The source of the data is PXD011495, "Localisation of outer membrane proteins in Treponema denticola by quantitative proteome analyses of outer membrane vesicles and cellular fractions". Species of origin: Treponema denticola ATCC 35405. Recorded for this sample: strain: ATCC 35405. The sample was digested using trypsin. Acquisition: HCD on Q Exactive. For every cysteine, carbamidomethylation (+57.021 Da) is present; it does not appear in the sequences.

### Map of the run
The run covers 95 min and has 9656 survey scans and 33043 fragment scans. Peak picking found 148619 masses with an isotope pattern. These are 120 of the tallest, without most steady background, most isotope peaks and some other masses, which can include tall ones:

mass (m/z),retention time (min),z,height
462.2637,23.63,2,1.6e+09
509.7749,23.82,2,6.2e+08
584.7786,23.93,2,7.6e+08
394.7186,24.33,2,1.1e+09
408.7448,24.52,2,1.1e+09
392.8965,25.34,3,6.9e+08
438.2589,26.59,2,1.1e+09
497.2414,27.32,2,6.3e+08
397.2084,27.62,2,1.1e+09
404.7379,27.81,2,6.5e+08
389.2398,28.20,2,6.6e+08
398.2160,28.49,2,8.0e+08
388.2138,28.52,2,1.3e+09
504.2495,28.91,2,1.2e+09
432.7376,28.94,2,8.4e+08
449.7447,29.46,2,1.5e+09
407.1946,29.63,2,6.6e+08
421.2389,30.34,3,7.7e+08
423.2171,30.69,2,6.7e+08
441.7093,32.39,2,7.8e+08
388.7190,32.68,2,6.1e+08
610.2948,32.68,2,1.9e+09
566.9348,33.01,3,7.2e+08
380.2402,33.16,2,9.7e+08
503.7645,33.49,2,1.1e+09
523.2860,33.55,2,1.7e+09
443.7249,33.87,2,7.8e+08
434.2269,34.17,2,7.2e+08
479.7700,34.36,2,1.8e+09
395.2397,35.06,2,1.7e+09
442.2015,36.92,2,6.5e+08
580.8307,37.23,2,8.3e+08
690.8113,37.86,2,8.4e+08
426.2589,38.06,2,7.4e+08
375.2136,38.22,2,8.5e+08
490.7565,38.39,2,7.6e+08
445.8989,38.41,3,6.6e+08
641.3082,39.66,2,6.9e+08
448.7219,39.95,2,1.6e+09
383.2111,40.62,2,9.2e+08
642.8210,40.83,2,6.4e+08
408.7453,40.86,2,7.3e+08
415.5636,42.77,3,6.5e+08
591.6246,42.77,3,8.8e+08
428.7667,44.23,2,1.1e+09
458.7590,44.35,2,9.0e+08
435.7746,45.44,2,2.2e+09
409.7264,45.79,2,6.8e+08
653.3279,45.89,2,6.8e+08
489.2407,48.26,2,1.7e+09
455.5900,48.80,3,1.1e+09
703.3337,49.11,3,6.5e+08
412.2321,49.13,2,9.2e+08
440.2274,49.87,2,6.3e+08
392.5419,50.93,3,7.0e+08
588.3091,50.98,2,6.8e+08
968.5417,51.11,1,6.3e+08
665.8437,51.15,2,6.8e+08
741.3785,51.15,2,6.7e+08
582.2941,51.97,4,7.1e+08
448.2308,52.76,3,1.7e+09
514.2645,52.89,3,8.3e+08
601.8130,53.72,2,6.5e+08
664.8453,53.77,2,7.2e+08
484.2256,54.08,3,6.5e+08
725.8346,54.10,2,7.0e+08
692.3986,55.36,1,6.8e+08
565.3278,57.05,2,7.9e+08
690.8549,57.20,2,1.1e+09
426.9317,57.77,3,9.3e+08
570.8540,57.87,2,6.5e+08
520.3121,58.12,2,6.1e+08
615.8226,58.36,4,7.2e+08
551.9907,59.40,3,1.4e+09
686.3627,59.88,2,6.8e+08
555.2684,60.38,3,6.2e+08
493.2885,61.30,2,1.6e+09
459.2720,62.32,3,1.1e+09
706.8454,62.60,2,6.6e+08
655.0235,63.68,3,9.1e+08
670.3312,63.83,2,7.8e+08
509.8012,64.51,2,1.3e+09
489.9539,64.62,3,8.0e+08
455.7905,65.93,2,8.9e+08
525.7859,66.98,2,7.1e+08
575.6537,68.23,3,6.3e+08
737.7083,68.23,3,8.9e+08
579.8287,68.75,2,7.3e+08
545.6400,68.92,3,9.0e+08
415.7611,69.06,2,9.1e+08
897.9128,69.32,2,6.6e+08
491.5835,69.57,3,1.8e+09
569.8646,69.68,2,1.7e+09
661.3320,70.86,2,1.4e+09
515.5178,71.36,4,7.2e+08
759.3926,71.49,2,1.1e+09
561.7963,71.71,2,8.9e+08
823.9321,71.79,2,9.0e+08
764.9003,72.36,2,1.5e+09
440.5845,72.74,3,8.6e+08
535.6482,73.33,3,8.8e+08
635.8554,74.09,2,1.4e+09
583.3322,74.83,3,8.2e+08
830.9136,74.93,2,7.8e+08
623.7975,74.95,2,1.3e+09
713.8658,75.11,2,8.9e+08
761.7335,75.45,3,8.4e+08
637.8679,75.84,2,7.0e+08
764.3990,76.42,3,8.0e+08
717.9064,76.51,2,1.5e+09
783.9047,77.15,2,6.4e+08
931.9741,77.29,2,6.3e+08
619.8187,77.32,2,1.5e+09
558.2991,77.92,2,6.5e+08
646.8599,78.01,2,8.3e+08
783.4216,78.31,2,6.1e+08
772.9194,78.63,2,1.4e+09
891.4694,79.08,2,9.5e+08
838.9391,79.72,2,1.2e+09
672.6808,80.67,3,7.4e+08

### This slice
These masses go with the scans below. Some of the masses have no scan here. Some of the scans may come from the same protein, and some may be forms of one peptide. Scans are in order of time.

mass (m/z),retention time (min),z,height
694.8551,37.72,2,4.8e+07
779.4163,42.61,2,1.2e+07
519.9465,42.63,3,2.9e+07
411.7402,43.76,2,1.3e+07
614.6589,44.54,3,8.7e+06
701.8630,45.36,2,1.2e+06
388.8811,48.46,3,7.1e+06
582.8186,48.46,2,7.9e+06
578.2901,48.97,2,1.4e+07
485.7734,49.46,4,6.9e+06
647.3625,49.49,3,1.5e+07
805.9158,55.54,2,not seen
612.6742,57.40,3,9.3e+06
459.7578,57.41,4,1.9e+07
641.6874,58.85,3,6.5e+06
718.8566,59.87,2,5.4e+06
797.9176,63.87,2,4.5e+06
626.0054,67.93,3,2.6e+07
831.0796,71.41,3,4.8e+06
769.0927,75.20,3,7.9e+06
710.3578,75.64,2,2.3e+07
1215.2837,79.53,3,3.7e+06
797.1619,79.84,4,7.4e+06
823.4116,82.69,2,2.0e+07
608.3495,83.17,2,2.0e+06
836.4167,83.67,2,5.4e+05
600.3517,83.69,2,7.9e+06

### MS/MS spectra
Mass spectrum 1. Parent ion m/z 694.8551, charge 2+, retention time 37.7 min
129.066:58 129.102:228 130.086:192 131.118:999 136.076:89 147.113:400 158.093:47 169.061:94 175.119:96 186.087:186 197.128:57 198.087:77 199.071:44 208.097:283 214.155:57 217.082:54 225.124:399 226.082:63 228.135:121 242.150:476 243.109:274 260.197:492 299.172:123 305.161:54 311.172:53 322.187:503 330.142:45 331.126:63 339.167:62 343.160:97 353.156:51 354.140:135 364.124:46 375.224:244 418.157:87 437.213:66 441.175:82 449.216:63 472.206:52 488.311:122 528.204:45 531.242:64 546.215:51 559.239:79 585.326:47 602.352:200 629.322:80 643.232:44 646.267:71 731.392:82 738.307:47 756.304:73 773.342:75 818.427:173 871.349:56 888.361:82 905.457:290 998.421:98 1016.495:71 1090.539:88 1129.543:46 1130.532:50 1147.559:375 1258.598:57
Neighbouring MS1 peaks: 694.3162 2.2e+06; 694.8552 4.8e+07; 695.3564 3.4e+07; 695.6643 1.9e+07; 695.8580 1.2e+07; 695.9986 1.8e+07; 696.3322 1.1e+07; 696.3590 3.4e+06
Annotated peaks: 147.113 (y1 +K), 260.197 (y2 +I), 375.224 (y3 +D), 488.311 (y4 +L), 602.352 (y5 +N), 731.392 (y6 +E), 818.427 (y7 +S), 905.457 (y8 +S), 1090.539 (y10 +GQ), 1147.559 (y11 +G), 242.150 (b2 +LQ), 299.172 (b3 +G), 129.102 (y1-H2O), 130.086 (y1-NH3), 585.326 (y5-NH3), 1016.495 (y9-NH3), 1129.543 (y11-H2O), 1130.532 (y11-NH3), 1258.598 (y12-NH3), 225.124 (b2-NH3), 339.167 (b4-NH3), 214.155 (a2), 158.093 (internal-QG-CO), 186.087 (internal-QG), 199.071 (internal-SE-H2O), 217.082 (internal-SE), 228.135 (internal-NL), 243.109 (internal-QGG), 330.142 (internal-GGQS), 331.126 (internal-SEN), 343.160 (internal-NLD), 418.157 (internal-SSEN), 472.206 (internal-ENLD)
Sequence: LQGGQSSENLDIK (secure)
Protein: Chemotaxis protein CheW (cheW-1, F7IUZ1)

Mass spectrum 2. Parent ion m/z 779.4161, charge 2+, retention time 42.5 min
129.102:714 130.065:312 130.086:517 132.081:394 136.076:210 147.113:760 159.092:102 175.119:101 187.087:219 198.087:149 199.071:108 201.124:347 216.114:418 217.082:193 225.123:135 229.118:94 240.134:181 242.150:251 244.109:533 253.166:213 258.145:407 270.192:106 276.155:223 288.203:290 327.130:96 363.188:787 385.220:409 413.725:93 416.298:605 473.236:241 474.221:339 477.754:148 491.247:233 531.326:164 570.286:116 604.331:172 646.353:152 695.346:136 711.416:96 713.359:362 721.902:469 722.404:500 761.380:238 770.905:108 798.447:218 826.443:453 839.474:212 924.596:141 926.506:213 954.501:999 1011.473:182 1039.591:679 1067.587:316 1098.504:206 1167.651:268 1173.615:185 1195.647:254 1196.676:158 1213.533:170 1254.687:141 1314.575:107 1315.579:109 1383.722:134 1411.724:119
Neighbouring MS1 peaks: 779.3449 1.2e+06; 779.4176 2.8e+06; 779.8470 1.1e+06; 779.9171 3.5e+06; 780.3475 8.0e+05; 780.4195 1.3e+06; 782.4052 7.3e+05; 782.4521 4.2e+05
Annotated peaks: 147.113 (y1 +K), 276.155 (y2 +E), 363.188 (y3 +S), 491.247 (y4 +Q), 604.331 (y5 +I), 1173.615 (y11), 721.902 (y13^2+ +IR), 229.118 (b2 +DI), 385.220 (b3 +R), 713.359 (b7), 826.443 (b8 +L), 413.725 (b8^2+), 954.501 (b9 +Q), 477.754 (b9^2+), 1067.587 (b10 +I), 1195.647 (b11 +Q), 1411.724 (b13 +SE), 129.102 (y1-H2O), 130.086 (y1-NH3), 258.145 (y2-H2O), 473.236 (y4-H2O), 474.221 (y4-NH3), 695.346 (b7-H2O), 201.124 (a2), 798.447 (a8), 926.506 (a9), 1039.591 (a10), 1167.651 (a11), 1383.722 (a13), 770.905 (parent-NH3^2+), 199.071 (internal-SE-H2O), 217.082 (internal-SE), 242.150 (internal-LQ), 270.192 (internal-IR), 570.286 (internal-PSGSLQ), 722.404 (y13^2+ iso1)
Sequence: DIRPSGSLQIQSEK (secure)
Protein: Chemotaxis protein CheW (cheW-1, F7IUZ1)

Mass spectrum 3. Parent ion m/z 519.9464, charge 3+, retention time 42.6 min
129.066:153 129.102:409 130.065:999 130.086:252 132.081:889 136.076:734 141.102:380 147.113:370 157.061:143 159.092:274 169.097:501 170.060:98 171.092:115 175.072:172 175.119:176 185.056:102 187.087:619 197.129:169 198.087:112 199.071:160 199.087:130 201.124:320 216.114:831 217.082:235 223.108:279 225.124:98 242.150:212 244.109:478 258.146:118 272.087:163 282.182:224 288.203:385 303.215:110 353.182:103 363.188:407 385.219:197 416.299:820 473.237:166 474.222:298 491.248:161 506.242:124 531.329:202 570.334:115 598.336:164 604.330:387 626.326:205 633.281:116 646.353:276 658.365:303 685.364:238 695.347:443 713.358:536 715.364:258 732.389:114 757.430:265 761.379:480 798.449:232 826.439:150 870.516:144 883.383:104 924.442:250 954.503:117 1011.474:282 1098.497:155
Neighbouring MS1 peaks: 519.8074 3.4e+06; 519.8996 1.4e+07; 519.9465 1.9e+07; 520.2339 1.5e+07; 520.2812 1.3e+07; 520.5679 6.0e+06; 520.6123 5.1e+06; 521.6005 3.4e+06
The same neutral mass as scan 2, at another charge and at about the same time. Shared peaks include that scan's b3, b7, b8, b9, y1, y3, y4 and y5.
Annotated peaks: 147.113 (y1 +K), 363.188 (y3 +SE), 491.248 (y4 +Q), 604.330 (y5 +I), 732.389 (y6 +Q), 385.219 (b3 +DIR), 626.326 (b6 +PSG), 713.358 (b7 +S), 826.439 (b8 +L), 954.503 (b9 +Q), 129.102 (y1-H2O), 130.086 (y1-NH3), 258.146 (y2-H2O), 473.237 (y4-H2O), 474.222 (y4-NH3), 715.364 (y6-NH3), 695.347 (b7-H2O), 201.124 (a2), 685.364 (a7), 798.449 (a8)
Sequence: DIRPSGSLQIQSEK (secure)
Protein: Chemotaxis protein CheW (cheW-1, F7IUZ1)

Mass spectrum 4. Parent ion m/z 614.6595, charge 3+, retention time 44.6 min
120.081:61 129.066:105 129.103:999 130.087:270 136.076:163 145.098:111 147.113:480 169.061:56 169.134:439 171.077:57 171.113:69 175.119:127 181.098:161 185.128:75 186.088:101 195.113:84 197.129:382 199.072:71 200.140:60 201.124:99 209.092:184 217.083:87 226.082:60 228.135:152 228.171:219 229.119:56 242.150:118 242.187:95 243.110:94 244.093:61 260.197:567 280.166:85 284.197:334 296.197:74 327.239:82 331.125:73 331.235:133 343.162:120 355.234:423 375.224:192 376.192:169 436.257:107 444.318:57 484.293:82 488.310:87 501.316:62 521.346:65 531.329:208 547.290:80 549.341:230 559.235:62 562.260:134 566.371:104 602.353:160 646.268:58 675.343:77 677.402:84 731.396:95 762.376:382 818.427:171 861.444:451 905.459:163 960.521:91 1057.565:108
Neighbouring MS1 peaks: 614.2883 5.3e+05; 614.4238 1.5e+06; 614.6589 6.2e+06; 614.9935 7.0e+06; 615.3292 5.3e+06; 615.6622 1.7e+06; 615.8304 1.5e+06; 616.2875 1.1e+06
Against scan 1, this peptide measures about 453.26 Da heavier. Recurring here: scan 1's y1, y2, y3, y4, y5, y6, y7 and y8.
Annotated peaks: 147.113 (y1 +K), 260.197 (y2 +I), 375.224 (y3 +D), 488.310 (y4 +L), 602.353 (y5 +N), 731.396 (y6 +E), 818.427 (y7 +S), 905.459 (y8 +S), 129.103 (y1-H2O), 130.087 (y1-NH3), 242.187 (y2-H2O), 209.092 (b2-H2O), 436.257 (b4-H2O), 549.341 (b5-H2O), 677.402 (b6-H2O), 547.290 (b11-H2O^2+), 243.110 (internal-QGG), 331.125 (internal-SEN), 343.162 (internal-NLD), 566.371 (internal-PVKLQ)
Sequence: EPVKLQGGQSSENLDIK (secure)
Protein: Chemotaxis protein CheW (cheW-1, F7IUZ1)

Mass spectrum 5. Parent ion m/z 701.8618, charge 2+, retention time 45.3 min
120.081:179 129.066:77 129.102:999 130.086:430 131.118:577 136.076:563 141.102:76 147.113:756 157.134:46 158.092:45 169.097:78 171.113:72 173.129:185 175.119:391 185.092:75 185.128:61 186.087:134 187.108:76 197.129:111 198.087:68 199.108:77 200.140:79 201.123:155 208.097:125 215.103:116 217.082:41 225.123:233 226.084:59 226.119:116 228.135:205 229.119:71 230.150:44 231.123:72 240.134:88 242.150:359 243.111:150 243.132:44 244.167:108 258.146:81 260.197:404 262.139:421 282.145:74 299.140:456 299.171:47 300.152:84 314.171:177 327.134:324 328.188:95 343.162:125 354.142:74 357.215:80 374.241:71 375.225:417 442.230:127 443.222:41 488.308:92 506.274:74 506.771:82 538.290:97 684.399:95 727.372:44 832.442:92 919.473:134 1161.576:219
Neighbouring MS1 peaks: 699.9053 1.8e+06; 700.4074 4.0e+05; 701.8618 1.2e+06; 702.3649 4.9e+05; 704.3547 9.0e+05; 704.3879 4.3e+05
Relative to scan 1, the neutral mass is about 14.01 Da heavier. Recurring here: that scan's b2, b3, y1, y2, y3 and y4. Shifted by that mass: that scan's y7 to 832.442, y8 to 919.473, y11 to 1161.576.
Annotated peaks: 147.113 (y1 +K), 260.197 (y2 +I), 375.225 (y3 +D), 488.308 (y4 +L), 832.442 (y7 +SE(+14.02)N), 919.473 (y8 +S), 1161.576 (y11 +GGQ), 242.150 (b2 +LQ), 299.171 (b3 +G), 129.102 (y1-H2O), 130.086 (y1-NH3), 357.215 (y3-H2O), 225.123 (b2-NH3), 282.145 (b3-NH3), 243.111 (internal-QGG), 343.162 (internal-NLD)
Sequence: LQGGQSSE(+14.02)NLDIK (probable)
Protein: Chemotaxis protein CheW (cheW-1, F7IUZ1)

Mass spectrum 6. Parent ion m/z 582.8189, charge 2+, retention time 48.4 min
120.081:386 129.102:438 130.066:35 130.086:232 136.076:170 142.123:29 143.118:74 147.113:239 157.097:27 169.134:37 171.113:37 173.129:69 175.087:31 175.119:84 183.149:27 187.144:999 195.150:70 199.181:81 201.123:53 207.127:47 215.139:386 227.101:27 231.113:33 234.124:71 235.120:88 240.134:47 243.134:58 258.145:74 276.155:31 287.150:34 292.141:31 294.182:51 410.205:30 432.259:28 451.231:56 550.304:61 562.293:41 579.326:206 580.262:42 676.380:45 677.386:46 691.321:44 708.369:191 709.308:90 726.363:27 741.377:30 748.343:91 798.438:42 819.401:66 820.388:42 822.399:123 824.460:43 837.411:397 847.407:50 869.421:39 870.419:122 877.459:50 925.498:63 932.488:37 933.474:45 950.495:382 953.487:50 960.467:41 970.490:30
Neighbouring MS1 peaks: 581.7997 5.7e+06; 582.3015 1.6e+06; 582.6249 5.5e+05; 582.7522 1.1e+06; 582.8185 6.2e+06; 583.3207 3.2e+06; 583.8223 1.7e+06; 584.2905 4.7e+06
Annotated peaks: 147.113 (y1 +K), 276.155 (y2 +E), 432.259 (y3 +R), 579.326 (y4 +F), 708.369 (y5 +E), 837.411 (y6 +E), 950.495 (y7 +I), 215.139 (b2 +TL), 129.102 (y1-H2O), 130.086 (y1-NH3), 258.145 (y2-H2O), 819.401 (y6-H2O), 820.388 (y6-NH3), 410.205 (y6-H2O^2+), 932.488 (y7-H2O), 933.474 (y7-NH3), 187.144 (a2), 243.134 (internal-IE), 120.081 (imm F)
Sequence: TLIEEFREK (secure)
Protein: Chemotaxis protein CheW (cheW-1, F7IUZ1)

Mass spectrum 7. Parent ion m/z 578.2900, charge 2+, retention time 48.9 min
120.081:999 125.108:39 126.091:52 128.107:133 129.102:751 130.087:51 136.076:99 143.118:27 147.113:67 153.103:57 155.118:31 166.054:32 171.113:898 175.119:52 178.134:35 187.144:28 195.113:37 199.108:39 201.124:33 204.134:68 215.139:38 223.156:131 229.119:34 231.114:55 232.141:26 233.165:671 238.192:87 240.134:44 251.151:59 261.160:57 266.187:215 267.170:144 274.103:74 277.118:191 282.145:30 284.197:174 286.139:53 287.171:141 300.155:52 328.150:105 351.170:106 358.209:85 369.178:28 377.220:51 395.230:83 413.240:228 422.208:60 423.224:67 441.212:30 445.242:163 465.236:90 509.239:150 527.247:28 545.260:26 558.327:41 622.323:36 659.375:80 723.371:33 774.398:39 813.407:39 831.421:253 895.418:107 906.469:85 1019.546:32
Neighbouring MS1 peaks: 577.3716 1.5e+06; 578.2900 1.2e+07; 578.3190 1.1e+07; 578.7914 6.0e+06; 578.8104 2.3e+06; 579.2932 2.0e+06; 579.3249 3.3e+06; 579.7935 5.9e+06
Annotated peaks: 147.113 (y1 +K), 204.134 (y2 +G), 351.170 (y3 +M(+15.99)), 422.208 (y4 +A), 509.239 (y5 +S), 622.323 (y6 +L), 723.371 (y7 +T), 895.418 (y9 +GD), 261.160 (b2 +FI), 129.102 (y1-H2O), 130.087 (y1-NH3), 287.171 (y3-CH4SO), 358.209 (y4-CH4SO), 445.242 (y5-CH4SO), 558.327 (y6-CH4SO), 659.375 (y7-CH4SO), 774.398 (y8-CH4SO), 831.421 (y9-CH4SO), 233.165 (a2), 274.103 (internal-GDT), 286.139 (internal-IGD), 120.081 (imm F)
Sequence: FIGDTLSAM(+15.99)GK (secure)
Protein: Chemotaxis protein CheW (cheW-1, F7IUZ1)

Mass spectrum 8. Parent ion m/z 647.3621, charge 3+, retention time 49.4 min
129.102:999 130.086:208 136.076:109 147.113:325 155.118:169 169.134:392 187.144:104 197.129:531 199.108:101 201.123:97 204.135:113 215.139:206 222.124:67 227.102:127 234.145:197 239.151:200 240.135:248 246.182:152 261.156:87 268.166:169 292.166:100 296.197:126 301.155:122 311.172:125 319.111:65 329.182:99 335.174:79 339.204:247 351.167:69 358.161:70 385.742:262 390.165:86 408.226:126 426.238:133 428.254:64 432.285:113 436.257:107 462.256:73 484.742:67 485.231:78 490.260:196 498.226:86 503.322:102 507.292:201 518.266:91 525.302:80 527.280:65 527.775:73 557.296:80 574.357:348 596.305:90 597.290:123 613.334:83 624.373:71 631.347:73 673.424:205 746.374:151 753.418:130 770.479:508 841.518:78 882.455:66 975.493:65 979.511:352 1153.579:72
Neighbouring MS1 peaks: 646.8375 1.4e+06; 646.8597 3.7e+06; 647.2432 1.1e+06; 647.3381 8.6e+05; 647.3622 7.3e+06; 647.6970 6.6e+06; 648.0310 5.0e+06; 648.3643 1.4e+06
Annotated peaks: 147.113 (y1 +K), 246.182 (y2 +V), 432.285 (y4 +SV), 503.322 (y5 +A), 574.357 (y6 +A), 673.424 (y7 +V), 770.479 (y8 +P), 385.742 (y8^2+), 841.518 (y9 +A), 129.102 (y1-H2O), 130.086 (y1-NH3), 239.151 (b2-H2O), 240.135 (b2-NH3), 498.226 (b4-NH3), 596.305 (b5-H2O), 597.290 (b5-NH3), 484.742 (b8-H2O^2+), 485.231 (b8-NH3^2+), 1153.579 (b10-NH3), 268.166 (internal-APV), 329.182 (internal-VAAS), 339.204 (internal-APVA), 358.161 (internal-EEV), 426.238 (internal-PVAAS), 525.302 (internal-PVAASV)
Sequence: QKEEVKEDLAPVAASVVK (probable)
Protein: Chemotaxis protein CheW (cheW-1, F7IUZ1)

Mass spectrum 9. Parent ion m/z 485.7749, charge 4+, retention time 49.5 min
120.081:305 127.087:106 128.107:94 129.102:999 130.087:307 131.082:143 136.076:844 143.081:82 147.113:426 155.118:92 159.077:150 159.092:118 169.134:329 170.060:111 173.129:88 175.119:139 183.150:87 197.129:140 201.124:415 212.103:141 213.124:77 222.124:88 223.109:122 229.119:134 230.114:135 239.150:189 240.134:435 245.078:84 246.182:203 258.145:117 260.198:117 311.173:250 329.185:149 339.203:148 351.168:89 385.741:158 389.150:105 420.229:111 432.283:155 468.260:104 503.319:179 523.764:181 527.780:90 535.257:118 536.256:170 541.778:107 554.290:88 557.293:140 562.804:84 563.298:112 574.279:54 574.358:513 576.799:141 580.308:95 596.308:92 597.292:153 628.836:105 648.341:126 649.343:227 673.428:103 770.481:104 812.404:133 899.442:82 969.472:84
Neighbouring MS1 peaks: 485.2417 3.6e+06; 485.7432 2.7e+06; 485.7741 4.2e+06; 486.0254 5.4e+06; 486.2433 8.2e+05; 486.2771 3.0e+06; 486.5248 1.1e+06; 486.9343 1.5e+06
The same neutral mass as scan 8, in a different charge state and at about the same time. Shared peaks include that scan's y1, y2, y4, y5, y6, y7, y8 and y8^2+.
Annotated peaks: 147.113 (y1 +K), 246.182 (y2 +V), 173.129 (y3^2+ +V), 432.283 (y4 +S), 503.319 (y5 +A), 574.358 (y6 +A), 673.428 (y7 +V), 770.481 (y8 +P), 385.741 (y8^2+), 129.102 (y1-H2O), 130.087 (y1-NH3), 239.150 (b2-H2O), 240.134 (b2-NH3), 120.081 (b2-H2O^2+), 596.308 (b5-H2O), 597.292 (b5-NH3), 541.778 (b9-NH3^2+), 576.799 (b10-H2O^2+), 212.103 (internal-AAS-H2O), 230.114 (internal-AAS), 258.145 (internal-ASV), 329.185 (internal-VAAS), 339.203 (internal-APVA)
Sequence: QKEEVKEDLAPVAASVVK (probable)
Protein: Chemotaxis protein CheW (cheW-1, F7IUZ1)

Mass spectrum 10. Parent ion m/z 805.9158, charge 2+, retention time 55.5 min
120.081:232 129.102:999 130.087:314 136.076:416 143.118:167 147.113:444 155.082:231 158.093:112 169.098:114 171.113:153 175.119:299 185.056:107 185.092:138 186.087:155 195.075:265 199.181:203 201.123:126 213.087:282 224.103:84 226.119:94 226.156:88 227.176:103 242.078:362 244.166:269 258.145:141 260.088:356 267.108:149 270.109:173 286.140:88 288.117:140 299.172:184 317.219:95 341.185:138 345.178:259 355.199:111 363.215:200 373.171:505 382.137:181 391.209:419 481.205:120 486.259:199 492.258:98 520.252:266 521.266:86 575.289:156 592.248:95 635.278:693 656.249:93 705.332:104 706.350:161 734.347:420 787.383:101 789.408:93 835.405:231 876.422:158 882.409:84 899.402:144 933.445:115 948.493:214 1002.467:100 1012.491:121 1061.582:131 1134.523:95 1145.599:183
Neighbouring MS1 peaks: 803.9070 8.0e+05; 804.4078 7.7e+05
Annotated peaks: 147.113 (y1 +K), 244.166 (y2 +P), 705.332 (y6), 899.402 (y8 +GH), 1012.491 (y9 +L), 260.088 (b3 +DSG), 373.171 (b4 +L), 486.259 (b5 +I), 575.289 (b11^2+), 129.102 (y1-H2O), 130.087 (y1-NH3), 226.156 (y2-H2O), 835.405 (y8-CH4SO), 948.493 (y9-CH4SO), 1061.582 (y10-CH4SO), 185.056 (b2-H2O), 242.078 (b3-H2O), 345.178 (a4), 258.145 (internal-SGL)
Sequence: DSGLIILGHNEAM(+15.99)PK (secure)
Protein: Chemotaxis protein CheW (cheW-1, F7IUZ1)

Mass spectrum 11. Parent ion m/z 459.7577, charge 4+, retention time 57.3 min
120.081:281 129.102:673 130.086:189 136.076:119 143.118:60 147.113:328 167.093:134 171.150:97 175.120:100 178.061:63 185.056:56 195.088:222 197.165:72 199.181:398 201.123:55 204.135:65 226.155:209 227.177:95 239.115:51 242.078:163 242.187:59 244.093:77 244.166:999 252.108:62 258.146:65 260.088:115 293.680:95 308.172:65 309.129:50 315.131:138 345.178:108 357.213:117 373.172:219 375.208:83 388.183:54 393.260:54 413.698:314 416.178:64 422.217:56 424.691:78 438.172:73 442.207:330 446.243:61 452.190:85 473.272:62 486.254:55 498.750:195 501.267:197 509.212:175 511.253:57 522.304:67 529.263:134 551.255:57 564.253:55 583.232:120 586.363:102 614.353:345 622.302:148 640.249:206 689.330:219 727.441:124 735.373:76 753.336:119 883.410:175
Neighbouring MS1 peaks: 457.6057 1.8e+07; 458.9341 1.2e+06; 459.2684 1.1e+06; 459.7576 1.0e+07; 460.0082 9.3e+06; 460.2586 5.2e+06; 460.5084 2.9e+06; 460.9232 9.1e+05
Annotated peaks: 147.113 (y1 +K), 244.166 (y2 +P), 375.208 (y3 +M), 446.243 (y4 +A), 689.330 (y6 +NE), 413.698 (y7^2+ +H), 883.410 (y8 +G), 442.207 (y8^2+), 498.750 (y9^2+ +L), 242.187 (b2 +LK), 357.213 (b3 +D), 501.267 (b5 +SG), 614.353 (b6 +L), 727.441 (b7 +I), 129.102 (y1-H2O), 130.086 (y1-NH3), 226.155 (y2-H2O), 473.272 (a5), 242.078 (internal-DSG-H2O), 258.146 (internal-SGL), 260.088 (internal-DSG), 308.172 (internal-LGH), 309.129 (internal-GHN), 315.131 (internal-NEA), 373.172 (internal-DSGL), 388.183 (internal-KDSG), 422.217 (internal-LGHN), 438.172 (internal-GHNE), 452.190 (internal-HNEA)
Sequence: LKDSGLIILGHNEAMPK (secure)
Protein: Chemotaxis protein CheW (cheW-1, F7IUZ1)

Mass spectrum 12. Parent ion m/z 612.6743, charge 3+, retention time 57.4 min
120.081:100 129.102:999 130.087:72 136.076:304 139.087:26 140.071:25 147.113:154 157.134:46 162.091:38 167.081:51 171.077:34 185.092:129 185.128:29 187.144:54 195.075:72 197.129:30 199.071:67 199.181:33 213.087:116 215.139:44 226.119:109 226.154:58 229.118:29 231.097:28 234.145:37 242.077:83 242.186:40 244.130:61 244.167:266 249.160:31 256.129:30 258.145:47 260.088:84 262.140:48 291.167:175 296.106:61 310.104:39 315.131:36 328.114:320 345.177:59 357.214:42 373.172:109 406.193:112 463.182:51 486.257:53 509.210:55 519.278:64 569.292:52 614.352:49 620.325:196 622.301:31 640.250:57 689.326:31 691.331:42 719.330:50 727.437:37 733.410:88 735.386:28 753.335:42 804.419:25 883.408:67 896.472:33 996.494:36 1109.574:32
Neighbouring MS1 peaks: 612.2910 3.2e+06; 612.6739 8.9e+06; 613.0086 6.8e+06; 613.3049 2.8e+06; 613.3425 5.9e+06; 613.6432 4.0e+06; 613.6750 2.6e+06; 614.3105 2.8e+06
The same neutral mass as scan 11, at another charge and at about the same time. The peaks in common include that scan's b2, b3, b6, b7, y1, y2, y6 and y8.
Annotated peaks: 147.113 (y1 +K), 244.167 (y2 +P), 689.326 (y6), 883.408 (y8 +GH), 996.494 (y9 +L), 1109.574 (y10 +I), 242.186 (b2 +LK), 357.214 (b3 +D), 614.352 (b6 +SGL), 727.437 (b7 +I), 129.102 (y1-H2O), 130.087 (y1-NH3), 226.154 (y2-H2O)
Sequence: LKDSGLIILGHNEAMPK (secure)
Protein: Chemotaxis protein CheW (cheW-1, F7IUZ1)

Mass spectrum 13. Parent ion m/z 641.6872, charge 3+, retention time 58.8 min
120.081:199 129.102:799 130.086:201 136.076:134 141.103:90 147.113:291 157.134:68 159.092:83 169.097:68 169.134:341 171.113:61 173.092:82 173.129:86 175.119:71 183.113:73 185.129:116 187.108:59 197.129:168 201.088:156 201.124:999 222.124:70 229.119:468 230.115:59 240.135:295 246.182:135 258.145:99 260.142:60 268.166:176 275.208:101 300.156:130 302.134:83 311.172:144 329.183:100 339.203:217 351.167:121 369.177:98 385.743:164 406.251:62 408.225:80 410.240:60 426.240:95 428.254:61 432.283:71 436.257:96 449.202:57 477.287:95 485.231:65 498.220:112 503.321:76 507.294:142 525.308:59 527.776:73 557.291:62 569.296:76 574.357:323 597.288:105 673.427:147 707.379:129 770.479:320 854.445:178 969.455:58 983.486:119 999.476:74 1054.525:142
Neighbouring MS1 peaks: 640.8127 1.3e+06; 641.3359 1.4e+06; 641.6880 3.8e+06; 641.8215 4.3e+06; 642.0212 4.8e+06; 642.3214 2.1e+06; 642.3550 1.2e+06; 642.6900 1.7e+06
Compared with scan 8, this peptide measures about 17.02 Da lighter. The peaks in common include that scan's y1, y2, y4, y5, y6, y7, y8 and y8^2+.
Annotated peaks: 147.113 (y1 +K), 246.182 (y2 +V), 173.129 (y3^2+ +V), 432.283 (y4 +S), 503.321 (y5 +A), 574.357 (y6 +A), 673.427 (y7 +V), 770.479 (y8 +P), 385.743 (y8^2+), 240.135 (b2 +(-17.03)-QK), 369.177 (b3 +E), 498.220 (b4 +E), 597.288 (b5 +V), 969.455 (b8 +KED), 485.231 (b8^2+), 129.102 (y1-H2O), 130.086 (y1-NH3), 222.124 (b2-H2O), 351.167 (b3-H2O), 707.379 (b6-H2O), 569.296 (a5), 230.115 (internal-AAS), 258.145 (internal-ASV), 268.166 (internal-APV), 300.156 (internal-DLA), 329.183 (internal-VAAS), 339.203 (internal-APVA), 525.308 (internal-PVAASV)
Sequence: (-17.03)-QKEEVKEDLAPVAASVVK (secure)
Protein: Chemotaxis protein CheW (cheW-1, F7IUZ1)

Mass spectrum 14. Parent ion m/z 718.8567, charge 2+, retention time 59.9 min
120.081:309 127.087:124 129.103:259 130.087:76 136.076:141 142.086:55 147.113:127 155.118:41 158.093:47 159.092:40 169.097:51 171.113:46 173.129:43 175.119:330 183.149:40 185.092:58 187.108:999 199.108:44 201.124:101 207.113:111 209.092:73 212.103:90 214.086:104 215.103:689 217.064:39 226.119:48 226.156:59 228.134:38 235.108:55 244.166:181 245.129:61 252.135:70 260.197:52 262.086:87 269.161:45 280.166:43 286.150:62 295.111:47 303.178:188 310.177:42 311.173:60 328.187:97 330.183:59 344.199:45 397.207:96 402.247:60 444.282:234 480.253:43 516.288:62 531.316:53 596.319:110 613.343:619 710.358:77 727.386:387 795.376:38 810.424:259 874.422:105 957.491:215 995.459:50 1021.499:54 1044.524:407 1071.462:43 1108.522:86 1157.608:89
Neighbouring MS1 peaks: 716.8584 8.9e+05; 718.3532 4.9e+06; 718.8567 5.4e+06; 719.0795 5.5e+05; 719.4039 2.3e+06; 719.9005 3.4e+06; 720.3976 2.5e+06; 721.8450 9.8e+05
Annotated peaks: 175.119 (y1 +R), 303.178 (y2 +Q), 402.247 (y3 +V), 516.288 (y4 +N), 613.343 (y5 +P), 727.386 (y6 +N), 874.422 (y7 +M(+15.99)), 1021.499 (y8 +F), 1108.522 (y9 +S), 215.103 (b2 +DV), 328.187 (b3 +L), 158.093 (y1-NH3), 286.150 (y2-NH3), 596.319 (y5-NH3), 710.358 (y6-NH3), 810.424 (y7-CH4SO), 957.491 (y8-CH4SO), 1044.524 (y9-CH4SO), 1157.608 (y10-CH4SO), 310.177 (b3-H2O), 397.207 (b4-H2O), 187.108 (a2), 173.129 (internal-LS-CO), 201.124 (internal-LS), 207.113 (internal-SF-CO), 212.103 (internal-NP), 228.134 (internal-VQ), 235.108 (internal-SF), 262.086 (internal-M(+15.99)N), 295.111 (internal-FM(+15.99)), 311.173 (internal-PNV), 120.081 (imm F)
Sequence: DVLSFM(+15.99)NPNVQR as its M+1 isotope (secure)
Protein: Chemotaxis protein CheW (cheW-1, F7IUZ1)

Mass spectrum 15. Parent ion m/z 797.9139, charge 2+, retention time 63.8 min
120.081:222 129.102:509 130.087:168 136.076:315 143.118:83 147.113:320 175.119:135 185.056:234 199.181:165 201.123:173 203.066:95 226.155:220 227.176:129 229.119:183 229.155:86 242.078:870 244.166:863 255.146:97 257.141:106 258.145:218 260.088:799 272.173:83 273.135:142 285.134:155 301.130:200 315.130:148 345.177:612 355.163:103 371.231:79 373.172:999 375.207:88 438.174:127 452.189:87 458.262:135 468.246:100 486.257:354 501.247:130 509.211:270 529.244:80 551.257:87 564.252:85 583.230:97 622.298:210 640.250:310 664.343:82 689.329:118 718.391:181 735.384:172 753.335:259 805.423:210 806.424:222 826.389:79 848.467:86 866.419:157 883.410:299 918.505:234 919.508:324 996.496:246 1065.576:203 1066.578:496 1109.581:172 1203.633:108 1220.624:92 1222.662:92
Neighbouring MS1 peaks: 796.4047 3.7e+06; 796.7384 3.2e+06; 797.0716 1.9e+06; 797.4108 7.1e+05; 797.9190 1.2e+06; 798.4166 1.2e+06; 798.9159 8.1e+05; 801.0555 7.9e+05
Relative to scan 10, this peptide measures about 16.00 Da lighter. The peaks in common include scan 10's b3, b4, b5, y1 and y2. Moved by the same mass: scan 10's y6 to 689.329, y8 to 883.410, y9 to 996.496.
Annotated peaks: 147.113 (y1 +K), 244.166 (y2 +P), 375.207 (y3 +M), 689.329 (y6 +NEA), 826.389 (y7 +H), 883.410 (y8 +G), 996.496 (y9 +L), 1109.581 (y10 +I), 1222.662 (y11 +I), 203.066 (b2 +DS), 260.088 (b3 +G), 373.172 (b4 +L), 486.257 (b5 +I), 1220.624 (b12), 129.102 (y1-H2O), 130.087 (y1-NH3), 226.155 (y2-H2O), 185.056 (b2-H2O), 242.078 (b3-H2O), 355.163 (b4-H2O), 468.246 (b5-H2O), 345.177 (a4), 458.262 (a5), 199.181 (internal-LI-CO), 227.176 (internal-LI), 258.145 (internal-SGL), 315.130 (internal-NEA), 371.231 (internal-SGLI), 438.174 (internal-GHNE), 452.189 (internal-HNEA)
Sequence: DSGLIILGHNEAMPK (secure)
Protein: Chemotaxis protein CheW (cheW-1, F7IUZ1)

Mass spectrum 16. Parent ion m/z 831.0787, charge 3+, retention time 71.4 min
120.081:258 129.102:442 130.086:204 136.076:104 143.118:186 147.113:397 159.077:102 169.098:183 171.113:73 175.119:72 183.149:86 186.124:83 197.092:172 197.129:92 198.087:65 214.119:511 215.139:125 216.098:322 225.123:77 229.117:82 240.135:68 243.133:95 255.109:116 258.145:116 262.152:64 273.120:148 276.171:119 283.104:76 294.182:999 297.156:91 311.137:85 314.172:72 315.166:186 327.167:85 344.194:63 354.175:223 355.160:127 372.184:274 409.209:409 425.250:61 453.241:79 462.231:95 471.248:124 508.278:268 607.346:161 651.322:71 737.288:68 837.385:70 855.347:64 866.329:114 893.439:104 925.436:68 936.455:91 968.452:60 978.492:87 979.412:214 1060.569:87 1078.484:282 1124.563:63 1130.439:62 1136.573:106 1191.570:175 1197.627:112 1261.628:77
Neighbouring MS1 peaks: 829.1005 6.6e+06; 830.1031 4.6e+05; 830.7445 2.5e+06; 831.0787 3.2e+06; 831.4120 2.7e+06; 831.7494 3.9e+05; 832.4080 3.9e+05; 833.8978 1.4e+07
Annotated peaks: 147.113 (y1 +K), 294.182 (y2 +F), 409.209 (y3 +D), 508.278 (y4 +V), 607.346 (y5 +V), 1124.563 (y9), 1261.628 (y10 +H), 925.436 (y16^2+), 214.119 (b2 +VN), 315.166 (b3 +T), 372.184 (b4 +G), 129.102 (y1-H2O), 130.086 (y1-NH3), 276.171 (y2-H2O), 978.492 (y8-NH3), 1060.569 (y9-CH4SO), 1197.627 (y10-CH4SO), 893.439 (y16-CH4SO^2+), 197.092 (b2-NH3), 297.156 (b3-H2O), 354.175 (b4-H2O), 355.160 (b4-NH3), 453.241 (b5-H2O), 186.124 (a2), 344.194 (a4), 143.118 (internal-GI-CO), 159.077 (internal-TG), 171.113 (internal-GI), 198.087 (internal-NT-H2O), 216.098 (internal-NT), 240.135 (internal-TGV-H2O), 255.109 (internal-NTG-H2O), 258.145 (internal-TGV), 273.120 (internal-NTG), 314.172 (internal-VVD), 120.081 (imm F)
Sequence: VNTGVGIGDTDSLHEQM(+15.99)IVVDFK as its M+1 isotope (secure)
Protein: Chemotaxis protein CheW (cheW-1, F7IUZ1)

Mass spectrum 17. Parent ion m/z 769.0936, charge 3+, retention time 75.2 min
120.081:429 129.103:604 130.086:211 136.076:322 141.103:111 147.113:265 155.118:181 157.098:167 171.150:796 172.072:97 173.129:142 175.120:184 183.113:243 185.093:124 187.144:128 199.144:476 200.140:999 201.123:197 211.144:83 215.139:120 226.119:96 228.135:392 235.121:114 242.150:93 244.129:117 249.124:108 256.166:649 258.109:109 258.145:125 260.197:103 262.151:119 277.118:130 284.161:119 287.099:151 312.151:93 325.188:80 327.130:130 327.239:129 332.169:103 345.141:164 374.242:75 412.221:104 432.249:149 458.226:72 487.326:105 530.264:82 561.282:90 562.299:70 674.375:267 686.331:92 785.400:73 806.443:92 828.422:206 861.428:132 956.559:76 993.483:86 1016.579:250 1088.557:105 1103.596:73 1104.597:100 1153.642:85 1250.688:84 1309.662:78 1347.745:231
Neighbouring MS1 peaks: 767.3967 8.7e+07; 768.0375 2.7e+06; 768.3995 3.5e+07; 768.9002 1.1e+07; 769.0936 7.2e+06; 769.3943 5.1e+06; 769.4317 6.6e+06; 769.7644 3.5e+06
Annotated peaks: 147.113 (y1 +K), 260.197 (y2 +I), 374.242 (y3 +N), 487.326 (y4 +I), 806.443 (y7 +FGD), 1016.579 (y9 +PI), 1153.642 (y10 +H), 1250.688 (y11 +P), 1347.745 (y12 +P), 674.375 (y12^2+), 1103.596 (y21^2+), 199.144 (b2 +VV), 256.166 (b3 +G), 129.103 (y1-H2O), 130.086 (y1-NH3), 171.150 (a2), 226.119 (internal-GVS-H2O), 244.129 (internal-GVS), 332.169 (internal-PPH), 530.264 (internal-PIFGD), 120.081 (imm F)
Sequence: VVGVSSSTIQPPHPIFGDINIK (secure)
Protein: Chemotaxis protein CheW (cheW-1, F7IUZ1)

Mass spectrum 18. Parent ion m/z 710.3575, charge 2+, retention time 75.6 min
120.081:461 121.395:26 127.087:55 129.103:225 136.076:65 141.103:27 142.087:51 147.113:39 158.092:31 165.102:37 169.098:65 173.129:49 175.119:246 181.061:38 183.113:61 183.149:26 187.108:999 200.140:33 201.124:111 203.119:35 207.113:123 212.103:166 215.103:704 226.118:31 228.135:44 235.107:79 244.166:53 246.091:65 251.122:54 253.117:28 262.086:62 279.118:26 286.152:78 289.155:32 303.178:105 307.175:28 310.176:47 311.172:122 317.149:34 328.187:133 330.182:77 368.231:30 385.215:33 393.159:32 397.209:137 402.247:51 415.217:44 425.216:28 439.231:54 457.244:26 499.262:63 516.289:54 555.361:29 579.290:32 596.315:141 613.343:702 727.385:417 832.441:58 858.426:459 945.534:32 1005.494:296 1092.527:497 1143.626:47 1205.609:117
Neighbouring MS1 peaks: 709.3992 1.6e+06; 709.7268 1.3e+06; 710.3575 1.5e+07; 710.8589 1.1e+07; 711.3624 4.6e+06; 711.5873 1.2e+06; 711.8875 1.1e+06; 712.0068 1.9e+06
Annotated peaks: 175.119 (y1 +R), 303.178 (y2 +Q), 402.247 (y3 +V), 516.289 (y4 +N), 613.343 (y5 +P), 727.385 (y6 +N), 858.426 (y7 +M), 1005.494 (y8 +F), 1092.527 (y9 +S), 1205.609 (y10 +L), 215.103 (b2 +DV), 328.187 (b3 +L), 415.217 (b4 +S), 158.092 (y1-NH3), 286.152 (y2-NH3), 385.215 (y3-NH3), 499.262 (y4-NH3), 596.315 (y5-NH3), 310.176 (b3-H2O), 397.209 (b4-H2O), 187.108 (a2), 173.129 (internal-LS-CO), 183.113 (internal-LS-H2O), 200.140 (internal-VQ-CO), 201.124 (internal-LS), 207.113 (internal-SF-CO), 212.103 (internal-NP), 228.135 (internal-VQ), 235.107 (internal-SF), 246.091 (internal-MN), 251.122 (internal-FM-CO), 279.118 (internal-FM), 311.172 (internal-PNV), 393.159 (internal-FMN), 425.216 (internal-NPNV), 439.231 (internal-PNVQ), 120.081 (imm F)
Sequence: DVLSFMNPNVQR (secure)
Protein: Chemotaxis protein CheW (cheW-1, F7IUZ1)

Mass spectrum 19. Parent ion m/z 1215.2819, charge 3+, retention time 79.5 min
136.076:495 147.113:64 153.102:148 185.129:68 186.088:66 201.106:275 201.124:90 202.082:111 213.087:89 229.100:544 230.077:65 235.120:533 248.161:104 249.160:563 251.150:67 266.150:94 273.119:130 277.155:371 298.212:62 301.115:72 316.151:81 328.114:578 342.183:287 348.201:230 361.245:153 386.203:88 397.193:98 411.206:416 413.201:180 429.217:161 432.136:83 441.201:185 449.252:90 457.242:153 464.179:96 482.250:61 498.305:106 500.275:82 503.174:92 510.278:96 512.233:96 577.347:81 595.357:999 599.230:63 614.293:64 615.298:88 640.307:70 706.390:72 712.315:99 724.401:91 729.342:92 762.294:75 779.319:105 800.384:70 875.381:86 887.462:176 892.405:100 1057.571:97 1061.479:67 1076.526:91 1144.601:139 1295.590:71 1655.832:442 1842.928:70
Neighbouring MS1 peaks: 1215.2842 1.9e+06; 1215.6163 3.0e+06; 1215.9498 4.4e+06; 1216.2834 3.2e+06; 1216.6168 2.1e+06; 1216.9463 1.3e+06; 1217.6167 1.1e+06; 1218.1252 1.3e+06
Annotated peaks: 147.113 (y1 +K), 248.161 (y2 +T), 361.245 (y3 +I), 498.305 (y4 +H), 595.357 (y5 +P), 724.401 (y6 +E), 887.462 (y7 +Y), 1057.571 (y9 +GI), 1144.601 (y10 +S), 1655.832 (y15), 277.155 (b2 +IY), 779.319 (b7), 892.405 (b8 +L), 1076.526 (b10 +LA), 577.347 (y5-H2O), 706.390 (y6-H2O), 762.294 (b7-NH3), 875.381 (b8-NH3), 249.160 (a2), 185.129 (internal-LA), 186.088 (internal-AN), 201.106 (internal-PM-CO), 201.124 (internal-IS), 202.082 (internal-SN), 213.087 (internal-PD), 229.100 (internal-PM), 230.077 (internal-ND), 235.120 (internal-PH), 251.150 (internal-HI), 273.119 (internal-SNA), 298.212 (internal-LLA), 301.115 (internal-AND), 316.151 (internal-SDL), 328.114 (internal-PDD), 342.183 (internal-PML), 348.201 (internal-PHI), 386.203 (internal-AISN), 429.217 (internal-PMLS), 432.136 (internal-NDSD), 441.201 (internal-PDDI), 449.252 (internal-PHIT), 464.179 (internal-YAND), 512.233 (internal-PDDIA), 136.076 (imm Y)
Sequence: IYANDSDLLAISNAPMLSVPDDIASGIYEPHITK (probable)
Protein: Chemotaxis protein CheW (cheW-1, F7IUZ1)

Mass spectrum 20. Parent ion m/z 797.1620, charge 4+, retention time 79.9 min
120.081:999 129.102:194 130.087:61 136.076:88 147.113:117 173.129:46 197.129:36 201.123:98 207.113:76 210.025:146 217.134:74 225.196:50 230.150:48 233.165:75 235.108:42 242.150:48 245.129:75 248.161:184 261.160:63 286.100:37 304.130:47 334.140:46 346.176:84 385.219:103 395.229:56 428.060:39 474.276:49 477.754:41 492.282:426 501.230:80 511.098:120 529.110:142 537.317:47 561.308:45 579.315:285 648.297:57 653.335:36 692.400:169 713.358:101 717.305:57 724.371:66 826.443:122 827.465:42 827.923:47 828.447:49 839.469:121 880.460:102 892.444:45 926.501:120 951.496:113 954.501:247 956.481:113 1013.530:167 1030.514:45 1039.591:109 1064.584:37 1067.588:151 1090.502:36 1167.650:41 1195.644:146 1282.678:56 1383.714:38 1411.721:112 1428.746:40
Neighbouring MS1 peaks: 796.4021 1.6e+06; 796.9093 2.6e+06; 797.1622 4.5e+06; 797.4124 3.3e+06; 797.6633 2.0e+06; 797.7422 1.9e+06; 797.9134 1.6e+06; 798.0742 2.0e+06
Annotated peaks: 147.113 (y1 +K), 248.161 (y2 +T), 395.229 (y3 +F), 492.282 (y4 +P), 579.315 (y5 +S), 692.400 (y6 +L), 839.469 (y7 +F), 926.501 (y8 +S), 1013.530 (y9 +S), 385.219 (b3 +DIR), 713.358 (b7), 826.443 (b8 +L), 954.501 (b9 +Q), 477.754 (b9^2+), 1067.588 (b10 +I), 1195.644 (b11 +Q), 1282.678 (b12 +S), 1411.721 (b13 +E), 827.923 (b15^2+ +KD), 956.481 (b18^2+ +AGE), 129.102 (y1-H2O), 130.087 (y1-NH3), 230.150 (y2-H2O), 474.276 (y4-H2O), 561.308 (y5-H2O), 201.123 (a2), 1039.591 (a10), 1167.650 (a11), 207.113 (internal-SF-CO), 217.134 (internal-PF-CO), 233.165 (internal-FL-CO), 235.108 (internal-SF), 242.150 (internal-LQ), 245.129 (internal-PF), 261.160 (internal-FL), 334.140 (internal-GEF), 346.176 (internal-PFT), 120.081 (imm F)
Sequence: DIRPSGSLQIQSEKDAGEFLSSFLSPFTK as its M+1 isotope (secure)
Protein: Chemotaxis protein CheW (cheW-1, F7IUZ1)

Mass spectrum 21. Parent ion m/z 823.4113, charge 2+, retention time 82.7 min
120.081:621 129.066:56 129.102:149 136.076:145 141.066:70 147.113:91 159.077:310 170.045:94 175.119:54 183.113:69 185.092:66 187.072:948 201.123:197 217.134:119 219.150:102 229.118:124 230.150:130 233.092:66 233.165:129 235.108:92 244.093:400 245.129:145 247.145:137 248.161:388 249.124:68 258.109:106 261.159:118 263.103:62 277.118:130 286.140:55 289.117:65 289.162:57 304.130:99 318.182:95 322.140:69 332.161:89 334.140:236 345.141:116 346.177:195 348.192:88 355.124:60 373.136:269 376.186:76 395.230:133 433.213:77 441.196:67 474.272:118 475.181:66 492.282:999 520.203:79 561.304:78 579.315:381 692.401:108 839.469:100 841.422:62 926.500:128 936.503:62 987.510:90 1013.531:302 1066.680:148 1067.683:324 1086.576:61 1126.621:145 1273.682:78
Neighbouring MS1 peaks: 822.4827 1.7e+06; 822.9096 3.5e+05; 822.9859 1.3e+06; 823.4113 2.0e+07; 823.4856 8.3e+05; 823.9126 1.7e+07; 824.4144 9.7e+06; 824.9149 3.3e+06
Annotated peaks: 147.113 (y1 +K), 248.161 (y2 +T), 395.230 (y3 +F), 492.282 (y4 +P), 579.315 (y5 +S), 692.401 (y6 +L), 839.469 (y7 +F), 926.500 (y8 +S), 1013.531 (y9 +S), 1126.621 (y10 +L), 1273.682 (y11 +F), 187.072 (b2 +DA), 244.093 (b3 +G), 373.136 (b4 +E), 520.203 (b5 +F), 129.102 (y1-H2O), 230.150 (y2-H2O), 474.272 (y4-H2O), 561.304 (y5-H2O), 355.124 (b4-H2O), 159.077 (a2), 345.141 (a4), 129.066 (internal-AG), 183.113 (internal-LS-H2O), 185.092 (internal-SP), 201.123 (internal-LS), 217.134 (internal-PF-CO), 233.165 (internal-FL-CO), 235.108 (internal-SF), 245.129 (internal-PF), 249.124 (internal-FT), 258.109 (internal-AGE), 261.159 (internal-FL), 277.118 (internal-EF), 304.130 (internal-SSF-H2O), 322.140 (internal-SSF), 332.161 (internal-SPF), 334.140 (internal-GEF), 346.177 (internal-PFT), 348.192 (internal-FLS), 120.081 (imm F)
Sequence: DAGEFLSSFLSPFTK (secure)
Protein: Chemotaxis protein CheW (cheW-1, F7IUZ1)

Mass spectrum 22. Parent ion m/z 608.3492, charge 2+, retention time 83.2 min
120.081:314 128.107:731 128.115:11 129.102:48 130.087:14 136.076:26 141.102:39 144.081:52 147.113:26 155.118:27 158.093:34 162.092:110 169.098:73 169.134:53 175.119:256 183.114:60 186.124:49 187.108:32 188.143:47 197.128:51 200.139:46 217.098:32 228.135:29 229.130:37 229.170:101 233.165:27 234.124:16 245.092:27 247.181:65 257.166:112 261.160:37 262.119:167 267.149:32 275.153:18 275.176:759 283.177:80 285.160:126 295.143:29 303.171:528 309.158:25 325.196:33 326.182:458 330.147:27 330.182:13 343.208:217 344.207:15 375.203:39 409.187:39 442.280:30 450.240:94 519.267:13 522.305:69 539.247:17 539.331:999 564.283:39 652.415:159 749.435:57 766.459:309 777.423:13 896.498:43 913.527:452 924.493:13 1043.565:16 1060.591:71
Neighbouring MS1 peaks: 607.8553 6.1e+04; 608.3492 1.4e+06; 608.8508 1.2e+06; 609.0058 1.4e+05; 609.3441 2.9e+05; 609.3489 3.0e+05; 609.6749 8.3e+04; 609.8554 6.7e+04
Annotated peaks: 175.119 (y1 +R), 343.208 (y3 +PA), 442.280 (y4 +V), 539.331 (y5 +P), 652.415 (y6 +I), 766.459 (y7 +N), 913.527 (y8 +F), 1060.591 (y9 +F), 303.171 (b2 +(+42.01)-IF), 450.240 (b3 +F), 564.283 (b4 +N), 158.093 (y1-NH3), 229.130 (y2-NH3), 325.196 (y3-H2O), 326.182 (y3-NH3), 522.305 (y5-NH3), 749.435 (y7-NH3), 896.498 (y8-NH3), 1043.565 (y9-NH3), 285.160 (b2-H2O), 128.107 (a1), 275.176 (a2), 141.102 (internal-PA-CO), 169.098 (internal-PA), 169.134 (internal-PV-CO), 197.128 (internal-PV), 200.139 (internal-NI-CO), 228.135 (internal-NI), 234.124 (internal-FN-CO), 262.119 (internal-FN), 267.149 (internal-FF-CO), 295.143 (internal-FF), 375.203 (internal-FNI), 409.187 (internal-FFN), 120.081 (imm F)
Sequence: (+42.01)-IFFNIPVPAR (probable)
Protein: Chemotaxis protein CheW (cheW-1, F7IUZ1)

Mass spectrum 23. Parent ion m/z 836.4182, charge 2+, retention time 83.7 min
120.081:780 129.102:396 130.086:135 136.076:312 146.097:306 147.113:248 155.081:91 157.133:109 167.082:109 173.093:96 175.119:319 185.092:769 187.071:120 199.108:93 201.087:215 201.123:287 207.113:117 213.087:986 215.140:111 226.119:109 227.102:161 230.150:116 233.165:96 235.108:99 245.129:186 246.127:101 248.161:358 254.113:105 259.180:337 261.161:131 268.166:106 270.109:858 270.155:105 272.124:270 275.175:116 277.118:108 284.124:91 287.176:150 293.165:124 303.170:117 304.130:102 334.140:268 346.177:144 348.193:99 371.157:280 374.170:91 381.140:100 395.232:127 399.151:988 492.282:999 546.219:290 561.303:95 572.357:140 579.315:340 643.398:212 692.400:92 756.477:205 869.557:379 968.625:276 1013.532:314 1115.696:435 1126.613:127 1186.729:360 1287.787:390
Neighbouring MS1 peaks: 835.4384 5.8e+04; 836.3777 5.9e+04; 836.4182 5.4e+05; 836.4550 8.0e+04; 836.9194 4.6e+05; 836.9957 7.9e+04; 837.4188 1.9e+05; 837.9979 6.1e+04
Against scan 21, the neutral mass is about 26.01 Da heavier. The peaks in common include that scan's y1, y2, y3, y4, y5, y6, y9 and y10. Moved by the same mass: scan 21's b2 to 213.087, b3 to 270.109, b4 to 399.151, b5 to 546.219.
Annotated peaks: 147.113 (y1 +K), 248.161 (y2 +T), 395.232 (y3 +F), 492.282 (y4 +P), 579.315 (y5 +S), 692.400 (y6 +L), 1013.532 (y9 +SSF), 1126.613 (y10 +L), 213.087 (b2 +(+26.02)-DA), 270.109 (b3 +G), 399.151 (b4 +E), 546.219 (b5 +F), 129.102 (y1-H2O), 130.086 (y1-NH3), 230.150 (y2-H2O), 561.303 (y5-H2O), 381.140 (b4-H2O), 185.092 (a2), 371.157 (a4), 187.071 (internal-GE), 201.123 (internal-LS), 207.113 (internal-SF-CO), 233.165 (internal-FL-CO), 235.108 (internal-SF), 245.129 (internal-PF), 261.161 (internal-FL), 277.118 (internal-EF), 334.140 (internal-GEF), 346.177 (internal-PFT), 348.193 (internal-FLS), 120.081 (imm F)
Sequence: (+26.02)-DAGEFLSSFLSPFTK (probable)
Protein: Chemotaxis protein CheW (cheW-1, F7IUZ1)

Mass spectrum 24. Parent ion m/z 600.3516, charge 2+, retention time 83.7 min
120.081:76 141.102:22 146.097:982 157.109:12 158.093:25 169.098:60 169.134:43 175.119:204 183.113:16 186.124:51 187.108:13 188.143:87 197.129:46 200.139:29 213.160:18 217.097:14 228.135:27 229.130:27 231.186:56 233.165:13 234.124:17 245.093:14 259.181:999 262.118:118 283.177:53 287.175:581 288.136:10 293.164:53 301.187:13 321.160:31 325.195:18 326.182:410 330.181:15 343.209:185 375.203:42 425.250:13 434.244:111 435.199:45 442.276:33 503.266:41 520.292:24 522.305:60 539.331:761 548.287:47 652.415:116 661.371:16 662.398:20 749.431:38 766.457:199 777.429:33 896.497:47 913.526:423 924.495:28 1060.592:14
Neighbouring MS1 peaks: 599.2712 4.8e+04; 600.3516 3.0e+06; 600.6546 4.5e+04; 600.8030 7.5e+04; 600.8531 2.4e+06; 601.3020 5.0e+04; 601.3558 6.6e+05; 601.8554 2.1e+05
Against scan 22, this peptide measures about 16.00 Da lighter. Recurring here: scan 22's y1, y3, y4, y5, y6, y7, y8 and y9. Moved by the same mass: scan 22's b2 to 287.175, b3 to 434.244, b4 to 548.287.
Annotated peaks: 175.119 (y1 +R), 343.209 (y3 +PA), 442.276 (y4 +V), 539.331 (y5 +P), 652.415 (y6 +I), 766.457 (y7 +N), 913.526 (y8 +F), 1060.592 (y9 +F), 287.175 (b2 +(+26.02)-IF), 434.244 (b3 +F), 548.287 (b4 +N), 661.371 (b5 +I), 157.109 (y1-H2O), 158.093 (y1-NH3), 229.130 (y2-NH3), 325.195 (y3-H2O), 326.182 (y3-NH3), 425.250 (y4-NH3), 522.305 (y5-NH3), 749.431 (y7-NH3), 896.497 (y8-NH3), 259.181 (a2), 520.292 (a4), 141.102 (internal-PA-CO), 169.098 (internal-PA), 169.134 (internal-PV-CO), 197.129 (internal-PV), 200.139 (internal-NI-CO), 228.135 (internal-NI), 234.124 (internal-FN-CO), 262.118 (internal-FN), 375.203 (internal-FNI), 120.081 (imm F)
Sequence: (+26.02)-IFFNIPVPAR (probable)
Protein: Chemotaxis protein CheW (cheW-1, F7IUZ1)

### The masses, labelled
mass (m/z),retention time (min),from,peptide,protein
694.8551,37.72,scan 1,LQGGQSSENLDIK,cheW-1
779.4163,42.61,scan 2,DIRPSGSLQIQSEK,cheW-1
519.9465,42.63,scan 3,DIRPSGSLQIQSEK,cheW-1
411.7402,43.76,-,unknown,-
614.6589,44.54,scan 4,EPVKLQGGQSSENLDIK,cheW-1
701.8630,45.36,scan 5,LQGGQSSE(+14.02)NLDIK,cheW-1
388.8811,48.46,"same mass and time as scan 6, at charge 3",TLIEEFREK,cheW-1
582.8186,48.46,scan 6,TLIEEFREK,cheW-1
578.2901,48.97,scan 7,FIGDTLSAM(+15.99)GK,cheW-1
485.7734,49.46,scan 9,QKEEVKEDLAPVAASVVK,cheW-1
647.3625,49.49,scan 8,QKEEVKEDLAPVAASVVK,cheW-1
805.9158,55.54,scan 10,DSGLIILGHNEAM(+15.99)PK,cheW-1
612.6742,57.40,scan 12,LKDSGLIILGHNEAMPK,cheW-1
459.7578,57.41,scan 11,LKDSGLIILGHNEAMPK,cheW-1
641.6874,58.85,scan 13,(-17.03)-QKEEVKEDLAPVAASVVK,cheW-1
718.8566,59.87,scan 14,DVLSFM(+15.99)NPNVQR as its M+1 isotope,cheW-1
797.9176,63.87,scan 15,DSGLIILGHNEAMPK,cheW-1
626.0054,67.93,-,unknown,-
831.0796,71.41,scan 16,VNTGVGIGDTDSLHEQM(+15.99)IVVDFK as its M+1 isotope,cheW-1
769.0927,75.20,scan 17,VVGVSSSTIQPPHPIFGDINIK,cheW-1
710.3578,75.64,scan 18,DVLSFMNPNVQR,cheW-1
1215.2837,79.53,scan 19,IYANDSDLLAISNAPMLSVPDDIASGIYEPHITK,cheW-1
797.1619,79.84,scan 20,DIRPSGSLQIQSEKDAGEFLSSFLSPFTK as its M+1 isotope,cheW-1
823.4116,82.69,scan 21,DAGEFLSSFLSPFTK,cheW-1
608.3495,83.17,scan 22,(+42.01)-IFFNIPVPAR,cheW-1
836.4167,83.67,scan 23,(+26.02)-DAGEFLSSFLSPFTK,cheW-1
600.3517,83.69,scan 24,(+26.02)-IFFNIPVPAR,cheW-1

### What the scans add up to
- Scans 1, 2, 3, 4, 5, 6, 7, 8, 9, 10, 11, 12, 13, 14, 15, 16, 17, 18, 19, 20, 21, 22, 23 and 24: 15 peptides of Chemotaxis protein CheW (cheW-1, F7IUZ1). These scans cover residues 9-31, 86-95, 123-144, 170-215, 235-263, 317-350 and 389-426 of its 444 residues.